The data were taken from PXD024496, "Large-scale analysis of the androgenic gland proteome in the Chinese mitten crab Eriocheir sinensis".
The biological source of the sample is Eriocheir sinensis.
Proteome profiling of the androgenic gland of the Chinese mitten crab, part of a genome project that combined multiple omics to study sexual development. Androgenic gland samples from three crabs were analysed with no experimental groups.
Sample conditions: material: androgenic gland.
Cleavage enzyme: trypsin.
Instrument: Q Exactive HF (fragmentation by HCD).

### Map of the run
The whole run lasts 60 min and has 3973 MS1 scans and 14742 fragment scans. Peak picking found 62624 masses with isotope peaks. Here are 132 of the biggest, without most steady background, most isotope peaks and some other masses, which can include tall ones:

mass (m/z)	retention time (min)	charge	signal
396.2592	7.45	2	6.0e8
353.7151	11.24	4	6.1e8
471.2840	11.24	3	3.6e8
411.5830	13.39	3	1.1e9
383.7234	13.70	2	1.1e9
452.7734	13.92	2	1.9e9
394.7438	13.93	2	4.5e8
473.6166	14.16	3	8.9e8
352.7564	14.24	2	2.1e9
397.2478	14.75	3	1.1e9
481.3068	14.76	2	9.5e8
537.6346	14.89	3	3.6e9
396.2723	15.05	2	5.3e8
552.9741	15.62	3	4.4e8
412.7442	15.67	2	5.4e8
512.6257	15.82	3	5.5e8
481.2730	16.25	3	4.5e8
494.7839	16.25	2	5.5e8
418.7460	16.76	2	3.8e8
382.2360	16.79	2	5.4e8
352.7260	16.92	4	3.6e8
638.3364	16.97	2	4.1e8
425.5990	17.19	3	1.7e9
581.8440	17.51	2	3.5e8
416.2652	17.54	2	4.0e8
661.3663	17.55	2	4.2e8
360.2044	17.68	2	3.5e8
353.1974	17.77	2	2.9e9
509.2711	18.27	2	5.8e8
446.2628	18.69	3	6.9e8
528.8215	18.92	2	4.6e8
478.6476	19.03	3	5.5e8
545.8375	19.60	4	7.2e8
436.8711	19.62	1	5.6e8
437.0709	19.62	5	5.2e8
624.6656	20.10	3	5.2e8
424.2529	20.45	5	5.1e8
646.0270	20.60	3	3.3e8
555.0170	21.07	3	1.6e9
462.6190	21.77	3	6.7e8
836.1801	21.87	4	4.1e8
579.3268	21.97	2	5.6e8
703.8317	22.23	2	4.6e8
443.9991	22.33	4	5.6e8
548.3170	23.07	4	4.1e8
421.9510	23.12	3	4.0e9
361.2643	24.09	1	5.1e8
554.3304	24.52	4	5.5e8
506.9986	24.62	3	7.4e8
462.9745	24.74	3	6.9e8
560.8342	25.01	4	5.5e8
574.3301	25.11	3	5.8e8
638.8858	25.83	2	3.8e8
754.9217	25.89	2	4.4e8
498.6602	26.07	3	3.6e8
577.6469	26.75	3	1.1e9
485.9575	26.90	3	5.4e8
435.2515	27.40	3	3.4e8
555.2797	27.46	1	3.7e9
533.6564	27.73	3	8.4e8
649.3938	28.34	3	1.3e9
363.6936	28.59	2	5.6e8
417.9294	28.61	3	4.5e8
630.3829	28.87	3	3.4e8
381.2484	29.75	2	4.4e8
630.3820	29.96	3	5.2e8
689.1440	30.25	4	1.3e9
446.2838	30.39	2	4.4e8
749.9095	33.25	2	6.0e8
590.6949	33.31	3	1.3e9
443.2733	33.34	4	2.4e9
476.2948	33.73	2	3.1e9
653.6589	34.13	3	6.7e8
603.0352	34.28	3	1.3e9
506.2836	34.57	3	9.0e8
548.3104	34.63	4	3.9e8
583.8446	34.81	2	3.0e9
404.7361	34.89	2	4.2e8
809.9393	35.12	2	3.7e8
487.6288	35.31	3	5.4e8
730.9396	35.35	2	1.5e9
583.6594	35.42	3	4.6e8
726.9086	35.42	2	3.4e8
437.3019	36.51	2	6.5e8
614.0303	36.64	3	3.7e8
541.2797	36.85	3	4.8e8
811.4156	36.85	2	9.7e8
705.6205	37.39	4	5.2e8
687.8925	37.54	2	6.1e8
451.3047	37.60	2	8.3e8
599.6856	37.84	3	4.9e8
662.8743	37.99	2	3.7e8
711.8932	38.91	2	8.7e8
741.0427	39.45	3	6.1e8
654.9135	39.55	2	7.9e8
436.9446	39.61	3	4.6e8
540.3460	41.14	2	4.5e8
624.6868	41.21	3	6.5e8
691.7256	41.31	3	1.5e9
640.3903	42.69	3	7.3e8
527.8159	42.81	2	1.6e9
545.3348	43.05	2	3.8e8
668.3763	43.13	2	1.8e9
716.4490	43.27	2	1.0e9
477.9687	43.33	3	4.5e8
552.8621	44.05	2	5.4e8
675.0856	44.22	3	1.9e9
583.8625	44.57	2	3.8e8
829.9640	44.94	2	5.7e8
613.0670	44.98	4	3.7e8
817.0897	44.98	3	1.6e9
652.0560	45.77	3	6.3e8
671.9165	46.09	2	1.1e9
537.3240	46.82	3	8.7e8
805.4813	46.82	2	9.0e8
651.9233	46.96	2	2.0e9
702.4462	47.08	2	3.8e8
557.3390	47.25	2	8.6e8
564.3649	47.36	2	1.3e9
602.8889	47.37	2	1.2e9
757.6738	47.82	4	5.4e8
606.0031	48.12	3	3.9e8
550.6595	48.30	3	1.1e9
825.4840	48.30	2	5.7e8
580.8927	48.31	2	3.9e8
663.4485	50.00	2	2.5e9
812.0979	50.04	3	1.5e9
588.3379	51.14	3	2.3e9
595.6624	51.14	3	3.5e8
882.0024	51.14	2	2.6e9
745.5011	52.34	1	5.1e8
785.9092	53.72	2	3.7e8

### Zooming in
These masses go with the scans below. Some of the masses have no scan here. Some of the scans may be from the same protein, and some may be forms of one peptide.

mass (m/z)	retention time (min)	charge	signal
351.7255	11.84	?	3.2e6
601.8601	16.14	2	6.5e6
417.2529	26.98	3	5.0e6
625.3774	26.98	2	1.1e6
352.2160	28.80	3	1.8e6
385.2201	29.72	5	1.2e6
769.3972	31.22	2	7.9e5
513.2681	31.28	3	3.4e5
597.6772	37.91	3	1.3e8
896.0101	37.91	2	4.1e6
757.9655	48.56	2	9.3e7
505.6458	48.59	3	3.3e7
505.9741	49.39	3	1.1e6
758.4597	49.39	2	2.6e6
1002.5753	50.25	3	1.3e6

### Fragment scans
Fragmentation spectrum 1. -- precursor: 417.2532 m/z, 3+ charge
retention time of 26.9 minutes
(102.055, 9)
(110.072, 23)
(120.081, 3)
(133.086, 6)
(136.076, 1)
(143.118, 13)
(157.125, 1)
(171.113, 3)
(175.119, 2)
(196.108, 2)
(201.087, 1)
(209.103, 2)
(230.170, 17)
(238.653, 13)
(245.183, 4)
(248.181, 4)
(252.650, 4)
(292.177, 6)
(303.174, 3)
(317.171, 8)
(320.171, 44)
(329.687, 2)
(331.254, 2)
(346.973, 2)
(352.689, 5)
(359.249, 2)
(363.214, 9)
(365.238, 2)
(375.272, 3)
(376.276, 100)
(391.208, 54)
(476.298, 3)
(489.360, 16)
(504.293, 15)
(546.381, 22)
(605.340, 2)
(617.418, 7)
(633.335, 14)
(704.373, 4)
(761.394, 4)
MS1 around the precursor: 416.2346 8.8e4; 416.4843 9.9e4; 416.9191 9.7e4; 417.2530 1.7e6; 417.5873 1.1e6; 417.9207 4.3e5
Assigned peaks:
376.276,y1
546.381,y3
230.170,tag ion
489.360,y2
633.335,b3
143.118,internal GI-CO
317.171,b3^2
617.418,y4
352.689,b4^2
761.394,b5
704.373,b4
245.183,y2^2
171.113,internal GI
359.249,y1-NH3
605.340,a3
Best match: [+229.1629]-C[+57.0215]RSAGIK[+229.1629] (prob. 0.85); else none of these (prob. 0.15)
From: Sodium/potassium-transporting ATPase subunit alpha (R4VGQ9, Eriocheir sinensis)

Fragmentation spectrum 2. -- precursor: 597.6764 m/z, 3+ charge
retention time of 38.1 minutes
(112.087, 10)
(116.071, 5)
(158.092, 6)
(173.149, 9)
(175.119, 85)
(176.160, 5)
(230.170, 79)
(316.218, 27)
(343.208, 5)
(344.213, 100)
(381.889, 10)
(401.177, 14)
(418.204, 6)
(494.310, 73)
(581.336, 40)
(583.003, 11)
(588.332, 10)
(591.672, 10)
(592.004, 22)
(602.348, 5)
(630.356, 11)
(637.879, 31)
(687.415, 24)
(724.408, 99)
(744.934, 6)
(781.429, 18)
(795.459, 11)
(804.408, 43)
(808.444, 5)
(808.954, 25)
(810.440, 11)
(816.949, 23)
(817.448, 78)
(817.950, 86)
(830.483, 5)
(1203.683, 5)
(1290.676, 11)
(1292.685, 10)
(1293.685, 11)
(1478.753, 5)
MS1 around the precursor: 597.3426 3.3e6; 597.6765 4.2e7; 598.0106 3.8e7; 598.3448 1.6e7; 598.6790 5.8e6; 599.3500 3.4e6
Assigned peaks:
344.213,b1
724.408,y10^2
175.119,y1
230.170,tag ion
494.310,y6^2
804.408,b5
581.336,b6^2
637.879,b7^2
316.218,a1
808.954,b10^2
687.415,b8^2
592.004,precursor-NH3^3
401.177,y3-NH3
630.356,y5
588.332,b3
591.672,precursor-H2O^3
112.087,immonium R-NH3
158.092,y1-NH3
418.204,y3
602.348,y8^2
1203.683,y8
Best match: [+229.1629]-NPFTDK[+229.1629]LVNER (prob. 0.99)
From: Sodium/potassium-transporting ATPase subunit alpha (R4VGQ9, Eriocheir sinensis)

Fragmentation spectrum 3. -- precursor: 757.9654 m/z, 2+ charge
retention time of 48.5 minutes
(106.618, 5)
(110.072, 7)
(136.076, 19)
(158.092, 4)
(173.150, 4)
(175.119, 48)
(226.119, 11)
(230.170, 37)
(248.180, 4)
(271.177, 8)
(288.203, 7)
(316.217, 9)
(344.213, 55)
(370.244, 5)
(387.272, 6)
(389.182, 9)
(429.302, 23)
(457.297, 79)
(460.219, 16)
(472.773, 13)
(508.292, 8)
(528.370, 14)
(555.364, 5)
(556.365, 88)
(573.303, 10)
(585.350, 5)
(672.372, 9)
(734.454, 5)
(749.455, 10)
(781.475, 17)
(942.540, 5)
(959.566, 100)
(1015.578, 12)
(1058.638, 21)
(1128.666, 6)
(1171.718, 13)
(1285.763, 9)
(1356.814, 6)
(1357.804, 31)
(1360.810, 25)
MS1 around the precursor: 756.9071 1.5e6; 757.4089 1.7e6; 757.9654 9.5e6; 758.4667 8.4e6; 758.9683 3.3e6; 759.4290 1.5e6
Assigned peaks:
959.566,y8
556.365,b3
457.297,b2
344.213,b1
175.119,y1
230.170,tag ion
429.302,a2
1058.638,y9
136.076,immonium Y
781.475,b5
460.219,internal PQYA
528.370,a3
1171.718,y10
1015.578,b7
226.119,internal PQ
573.303,internal PQYAI
749.455,precursor-NH3^2
316.217,a1
672.372,internal PQYAIV
389.182,internal PQY
271.177,y2-NH3
288.203,y2
1128.666,b8
387.272,y3
370.244,y3-NH3
734.454,y6
942.540,y8-NH3
158.092,y1-NH3
Best match: [+229.1629]-NLVPQYAIVIR (prob. 0.99)
From: Sodium/potassium-transporting ATPase subunit alpha (R4VGQ9, Eriocheir sinensis)

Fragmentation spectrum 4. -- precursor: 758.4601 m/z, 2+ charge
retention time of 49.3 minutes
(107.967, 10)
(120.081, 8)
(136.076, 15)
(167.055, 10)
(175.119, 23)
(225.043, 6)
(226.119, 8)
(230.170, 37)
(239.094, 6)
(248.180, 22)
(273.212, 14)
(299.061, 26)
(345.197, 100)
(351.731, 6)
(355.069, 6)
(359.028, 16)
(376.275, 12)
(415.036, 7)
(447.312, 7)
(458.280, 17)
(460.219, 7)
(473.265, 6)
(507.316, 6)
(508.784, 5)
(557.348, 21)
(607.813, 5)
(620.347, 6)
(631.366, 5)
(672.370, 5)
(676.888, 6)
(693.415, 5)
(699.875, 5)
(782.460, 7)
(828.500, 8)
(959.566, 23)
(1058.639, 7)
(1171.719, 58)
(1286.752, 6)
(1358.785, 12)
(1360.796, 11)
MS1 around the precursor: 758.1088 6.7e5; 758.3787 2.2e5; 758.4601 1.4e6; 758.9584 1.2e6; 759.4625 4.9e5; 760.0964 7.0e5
Compared with scan 3, this peptide measures about 0.99 Da heavier. The peaks in common include that scan's y1, y8, y9 and y10. Moved by the same mass: that scan's b1 to 345.197, b2 to 458.280, b3 to 557.348, b5 to 782.460.
Assigned peaks:
345.197,b1
1171.719,y10
230.170,tag ion
175.119,y1
959.566,y8
557.348,b3
458.280,b2
136.076,immonium Y
226.119,internal PQ
782.460,b5
460.219,internal PQYA
1058.639,y9
672.370,internal PQYAIV
Best match: [+229.1629]-N[+0.9840]LVPQYAIVIR (prob. 0.99)
From: Sodium/potassium-transporting ATPase subunit alpha (R4VGQ9, Eriocheir sinensis)

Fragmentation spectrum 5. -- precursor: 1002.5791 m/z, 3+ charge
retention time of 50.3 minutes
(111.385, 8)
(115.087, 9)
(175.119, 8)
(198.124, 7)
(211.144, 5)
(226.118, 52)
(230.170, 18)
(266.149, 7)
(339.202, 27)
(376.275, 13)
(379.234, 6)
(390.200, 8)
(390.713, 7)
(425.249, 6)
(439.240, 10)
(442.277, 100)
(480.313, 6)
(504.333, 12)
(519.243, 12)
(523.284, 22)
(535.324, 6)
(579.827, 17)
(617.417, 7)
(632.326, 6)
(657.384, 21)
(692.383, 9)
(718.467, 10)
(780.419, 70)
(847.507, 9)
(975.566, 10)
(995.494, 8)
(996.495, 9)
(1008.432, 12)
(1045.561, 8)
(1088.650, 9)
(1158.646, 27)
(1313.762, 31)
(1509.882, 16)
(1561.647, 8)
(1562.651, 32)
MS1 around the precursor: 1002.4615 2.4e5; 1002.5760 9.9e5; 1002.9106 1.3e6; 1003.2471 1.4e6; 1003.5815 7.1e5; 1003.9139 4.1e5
Assigned peaks:
780.419,b5
226.118,internal PQ
1313.762,y9
1158.646,b9
339.202,internal LPQ
523.284,b8^2
657.384,y9^2
230.170,tag ion
579.827,b9^2
1509.882,y11
376.275,y1
504.333,y2
439.240,b6^2
718.467,y4
975.566,y6
692.383,b11^2
847.507,y5
1088.650,y7
1045.561,b8
390.713,b5^2
198.124,internal PQ-CO
266.149,internal PPA
617.417,y3
379.234,internal PPAL
535.324,internal PQLPV
480.313,b2
211.144,internal LP
Best match: [+229.1629]-LHQGDPPALPQLPVPQLQETLQK[+229.1629] (prob. 0.99)
From: Carnitine O-acetyltransferase (A0A3S7SHI6, Eriocheir sinensis)

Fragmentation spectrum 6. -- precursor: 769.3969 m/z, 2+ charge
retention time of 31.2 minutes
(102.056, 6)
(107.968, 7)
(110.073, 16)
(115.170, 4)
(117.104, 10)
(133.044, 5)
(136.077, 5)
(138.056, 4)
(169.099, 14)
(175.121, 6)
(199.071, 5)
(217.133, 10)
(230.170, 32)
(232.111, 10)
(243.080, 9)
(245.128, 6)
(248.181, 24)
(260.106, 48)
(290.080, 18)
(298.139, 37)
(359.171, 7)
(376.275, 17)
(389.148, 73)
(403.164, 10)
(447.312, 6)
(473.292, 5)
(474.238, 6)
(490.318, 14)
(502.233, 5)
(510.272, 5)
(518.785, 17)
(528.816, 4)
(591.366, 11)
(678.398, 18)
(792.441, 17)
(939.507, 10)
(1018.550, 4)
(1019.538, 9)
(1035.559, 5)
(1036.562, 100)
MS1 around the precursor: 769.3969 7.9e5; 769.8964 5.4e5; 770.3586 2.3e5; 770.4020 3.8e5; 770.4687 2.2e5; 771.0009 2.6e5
Assigned peaks:
1036.562,y7
389.148,b3
260.106,b2
230.170,tag ion
290.080,internal C[+57.0215]E
678.398,y4
518.785,y7^2
792.441,y5
376.275,y1
490.318,y2
591.366,y3
217.133,internal PF-CO
403.164,internal C[+57.0215]EI
232.111,a2
939.507,y6
1019.538,y7-NH3
359.171,internal PFN
102.056,immonium E
245.128,internal PF
474.238,a4
510.272,y7-NH3^2
502.233,b4
473.292,y2-NH3
133.044,immonium C(cam)
1018.550,y7-H2O
Best match: VC[+57.0215]EIPFNSTNK[+229.1629] (prob. 0.99)
From: Sodium/potassium-transporting ATPase subunit alpha (R4VGQ9, Eriocheir sinensis)

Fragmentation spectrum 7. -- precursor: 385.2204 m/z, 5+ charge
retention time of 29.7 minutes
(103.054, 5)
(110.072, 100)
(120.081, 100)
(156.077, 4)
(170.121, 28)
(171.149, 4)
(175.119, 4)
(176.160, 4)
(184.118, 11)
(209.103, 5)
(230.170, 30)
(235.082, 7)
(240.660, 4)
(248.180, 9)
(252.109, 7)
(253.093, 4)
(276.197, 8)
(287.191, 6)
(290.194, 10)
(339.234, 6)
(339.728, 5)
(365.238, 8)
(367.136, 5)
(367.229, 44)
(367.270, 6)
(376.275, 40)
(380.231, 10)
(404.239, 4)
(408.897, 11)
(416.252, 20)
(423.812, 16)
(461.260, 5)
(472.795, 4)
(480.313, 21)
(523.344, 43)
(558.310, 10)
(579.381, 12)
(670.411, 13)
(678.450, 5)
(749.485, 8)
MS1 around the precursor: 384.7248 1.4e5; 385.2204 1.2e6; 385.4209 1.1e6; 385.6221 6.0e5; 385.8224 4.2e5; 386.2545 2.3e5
Assigned peaks:
120.081,immonium F
110.072,immonium H
367.229,b1
523.344,y2
376.275,y1
230.170,tag ion
480.313,b2
670.411,y3
579.381,b3
184.118,b1^2
558.310,b8^2
290.194,b3^2
749.485,b5
252.109,internal NH
339.234,a1
678.450,b4
367.136,internal HN[+0.9840]N
461.260,y5^2
339.728,b4^2
209.103,internal AH
253.093,internal HN[+0.9840]
404.239,y4^2
240.660,b2^2
Best match: [+229.1629]-HIVVAHN[+0.9840]NHFFK[+229.1629] (prob. 0.80); else [+229.1629]-HIVVAHNN[+0.9840]HFFK[+229.1629] (prob. 0.15)
The fragments leave the site open.
From: Carnitine O-acetyltransferase (A0A3S7SHI6, Eriocheir sinensis)

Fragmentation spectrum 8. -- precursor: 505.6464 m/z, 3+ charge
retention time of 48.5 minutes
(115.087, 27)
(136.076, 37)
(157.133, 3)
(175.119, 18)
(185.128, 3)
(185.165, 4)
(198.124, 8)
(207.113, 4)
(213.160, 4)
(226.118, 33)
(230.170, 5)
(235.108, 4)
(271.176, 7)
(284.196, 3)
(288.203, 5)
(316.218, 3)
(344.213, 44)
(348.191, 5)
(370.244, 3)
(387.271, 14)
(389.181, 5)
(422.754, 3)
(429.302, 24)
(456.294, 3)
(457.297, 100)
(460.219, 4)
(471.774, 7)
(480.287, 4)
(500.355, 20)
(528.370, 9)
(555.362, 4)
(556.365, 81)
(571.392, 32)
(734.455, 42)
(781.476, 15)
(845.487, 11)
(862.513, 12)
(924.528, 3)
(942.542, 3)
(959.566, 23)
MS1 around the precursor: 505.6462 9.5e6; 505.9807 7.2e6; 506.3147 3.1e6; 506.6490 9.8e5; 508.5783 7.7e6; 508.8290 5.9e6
Same neutral mass as scan 3, at another charge and at about the same time. Recurring here: that scan's b2, b3, b5, y1, y2, y3, y6 and y8.
Assigned peaks:
457.297,b2
556.365,b3
344.213,b1
734.455,y6
136.076,immonium Y
226.118,internal PQ
571.392,y5
429.302,a2
959.566,y8
500.355,y4
175.119,y1
781.476,b5
387.271,y3
862.513,y7
845.487,y7-NH3
528.370,a3
198.124,internal PQ-CO
271.176,y2-NH3
471.774,y8-NH3^2
230.170,tag ion
389.181,internal PQY
288.203,y2
348.191,internal YAI
235.108,internal YA
480.287,y8^2
213.160,internal LV
460.219,internal PQYA
185.165,internal LV-CO
207.113,internal YA-CO
370.244,y3-NH3
157.133,internal AI-CO
284.196,internal AIV
316.218,a1
185.128,internal AI
942.542,y8-NH3
Best match: [+229.1629]-NLVPQYAIVIR (prob. 0.99)
From: Sodium/potassium-transporting ATPase subunit alpha (R4VGQ9, Eriocheir sinensis)

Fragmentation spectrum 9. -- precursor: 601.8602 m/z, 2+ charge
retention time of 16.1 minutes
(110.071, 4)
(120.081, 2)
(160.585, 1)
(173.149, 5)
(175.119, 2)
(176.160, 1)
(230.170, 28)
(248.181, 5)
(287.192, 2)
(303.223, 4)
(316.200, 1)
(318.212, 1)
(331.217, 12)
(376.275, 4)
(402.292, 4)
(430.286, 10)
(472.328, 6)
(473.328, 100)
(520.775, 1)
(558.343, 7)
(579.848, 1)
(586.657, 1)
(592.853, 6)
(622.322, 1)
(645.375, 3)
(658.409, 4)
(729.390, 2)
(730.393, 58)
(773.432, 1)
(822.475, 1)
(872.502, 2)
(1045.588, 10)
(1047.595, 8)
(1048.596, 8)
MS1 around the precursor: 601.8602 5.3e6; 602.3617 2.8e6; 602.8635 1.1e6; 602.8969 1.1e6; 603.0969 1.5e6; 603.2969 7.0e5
Assigned peaks:
473.328,y2
730.393,b5
230.170,tag ion
331.217,b1
430.286,b2
558.343,b3
592.853,precursor-H2O^2
376.275,y1
303.223,a1
402.292,a2
645.375,y4
872.502,y6
773.432,y5
Best match: [+229.1629]-TVQGDPK[+229.1629] (prob. 0.60); else none of these (prob. 0.40)
From: Sodium/potassium-transporting ATPase subunit alpha (R4VGQ9, Eriocheir sinensis), if the peptide is right

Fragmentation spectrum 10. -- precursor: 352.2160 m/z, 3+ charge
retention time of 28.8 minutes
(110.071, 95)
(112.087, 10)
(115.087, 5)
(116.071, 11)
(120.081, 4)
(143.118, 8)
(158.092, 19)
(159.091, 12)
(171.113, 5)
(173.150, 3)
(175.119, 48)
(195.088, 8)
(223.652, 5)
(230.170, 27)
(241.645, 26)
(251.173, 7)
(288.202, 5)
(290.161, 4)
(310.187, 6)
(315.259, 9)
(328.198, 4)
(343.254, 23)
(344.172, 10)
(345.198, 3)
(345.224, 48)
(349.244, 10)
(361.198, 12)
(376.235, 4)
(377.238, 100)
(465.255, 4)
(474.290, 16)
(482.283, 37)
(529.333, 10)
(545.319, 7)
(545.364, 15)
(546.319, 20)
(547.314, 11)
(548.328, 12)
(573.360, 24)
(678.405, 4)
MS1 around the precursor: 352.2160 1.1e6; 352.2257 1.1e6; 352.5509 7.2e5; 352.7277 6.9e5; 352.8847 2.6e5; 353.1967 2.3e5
Assigned peaks:
377.238,b1
110.071,immonium H
345.224,y3
175.119,y1
482.283,y4
230.170,tag ion
241.645,y4^2
573.360,b3
158.092,y1-NH3
474.290,b2
545.364,a3
112.087,immonium R-NH3
349.244,a1
143.118,internal GL-CO
195.088,internal HG
171.113,internal GL
288.202,y2
465.255,y4-NH3
120.081,immonium F
328.198,y3-NH3
678.405,y6
Best match: [+229.1629]-FPVHGLR (prob. 0.99)
From: Sodium/potassium-transporting ATPase subunit alpha (R4VGQ9, Eriocheir sinensis)

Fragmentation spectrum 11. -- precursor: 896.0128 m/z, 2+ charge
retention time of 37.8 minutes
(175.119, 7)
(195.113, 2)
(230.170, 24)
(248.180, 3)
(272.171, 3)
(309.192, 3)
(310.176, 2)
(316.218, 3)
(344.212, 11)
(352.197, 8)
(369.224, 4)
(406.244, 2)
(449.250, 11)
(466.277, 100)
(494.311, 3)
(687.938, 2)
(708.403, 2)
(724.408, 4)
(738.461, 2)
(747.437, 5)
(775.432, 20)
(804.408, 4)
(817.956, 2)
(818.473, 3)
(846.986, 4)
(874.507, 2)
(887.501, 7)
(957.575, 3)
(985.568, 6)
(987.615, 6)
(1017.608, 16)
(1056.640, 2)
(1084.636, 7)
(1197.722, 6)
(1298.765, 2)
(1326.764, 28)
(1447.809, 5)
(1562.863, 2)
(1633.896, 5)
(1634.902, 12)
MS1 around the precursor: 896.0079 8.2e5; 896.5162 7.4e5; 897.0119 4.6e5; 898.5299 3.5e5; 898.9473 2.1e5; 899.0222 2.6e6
Same neutral mass as scan 2, in a different charge state and at about the same time. Recurring here: that scan's b1, b5, y1, y6^2 and y10^2.
Assigned peaks:
230.170,tag ion
344.212,b1
175.119,y1
1084.636,y7-H2O
887.501,precursor-NH3^2
987.615,y6
1447.809,y10
724.408,y10^2
804.408,b5
316.218,a1
494.311,y6^2
Best match: [+229.1629]-NPFTDK[+229.1629]LVNER (prob. 0.90)
From: Sodium/potassium-transporting ATPase subunit alpha (R4VGQ9, Eriocheir sinensis)

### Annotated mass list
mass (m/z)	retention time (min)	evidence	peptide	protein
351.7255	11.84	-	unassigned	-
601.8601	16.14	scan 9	[+229.1629]-TVQGDPK[+229.1629] (uncertain)	Sodium/potassium-transporting ATPase subunit alpha (R4VGQ9), if the peptide is right
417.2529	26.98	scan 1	[+229.1629]-C[+57.0215]RSAGIK[+229.1629]	Sodium/potassium-transporting ATPase subunit alpha (R4VGQ9)
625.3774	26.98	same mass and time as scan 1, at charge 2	[+229.1629]-C[+57.0215]RSAGIK[+229.1629]	Sodium/potassium-transporting ATPase subunit alpha (R4VGQ9)
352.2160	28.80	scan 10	[+229.1629]-FPVHGLR	Sodium/potassium-transporting ATPase subunit alpha (R4VGQ9)
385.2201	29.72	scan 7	[+229.1629]-HIVVAHN[+0.9840]NHFFK[+229.1629] (site uncertain)	Carnitine O-acetyltransferase (A0A3S7SHI6)
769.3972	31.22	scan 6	VC[+57.0215]EIPFNSTNK[+229.1629]	Sodium/potassium-transporting ATPase subunit alpha (R4VGQ9)
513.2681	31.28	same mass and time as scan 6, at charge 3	VC[+57.0215]EIPFNSTNK[+229.1629]	Sodium/potassium-transporting ATPase subunit alpha (R4VGQ9)
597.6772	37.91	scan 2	[+229.1629]-NPFTDK[+229.1629]LVNER	Sodium/potassium-transporting ATPase subunit alpha (R4VGQ9)
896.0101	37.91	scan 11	[+229.1629]-NPFTDK[+229.1629]LVNER	Sodium/potassium-transporting ATPase subunit alpha (R4VGQ9)
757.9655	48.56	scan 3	[+229.1629]-NLVPQYAIVIR	Sodium/potassium-transporting ATPase subunit alpha (R4VGQ9)
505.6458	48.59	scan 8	[+229.1629]-NLVPQYAIVIR	Sodium/potassium-transporting ATPase subunit alpha (R4VGQ9)
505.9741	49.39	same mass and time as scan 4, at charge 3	[+229.1629]-N[+0.9840]LVPQYAIVIR	Sodium/potassium-transporting ATPase subunit alpha (R4VGQ9)
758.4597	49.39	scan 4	[+229.1629]-N[+0.9840]LVPQYAIVIR	Sodium/potassium-transporting ATPase subunit alpha (R4VGQ9)
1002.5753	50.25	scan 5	[+229.1629]-LHQGDPPALPQLPVPQLQETLQK[+229.1629]	Carnitine O-acetyltransferase (A0A3S7SHI6)

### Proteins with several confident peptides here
- Scans 1, 2, 3, 4, 6, 8, 10 and 11: 5 peptides of Sodium/potassium-transporting ATPase subunit alpha (R4VGQ9, Eriocheir sinensis). These scans cover residues 177-187, 491-501, 592-598, 620-626 and 852-862 of its 1037 residues. Scan 9 may belong here too.
- Scans 5 and 7: 2 peptides of Carnitine O-acetyltransferase (A0A3S7SHI6, Eriocheir sinensis). These scans cover residues 35-57 and 210-221 of its 642 residues.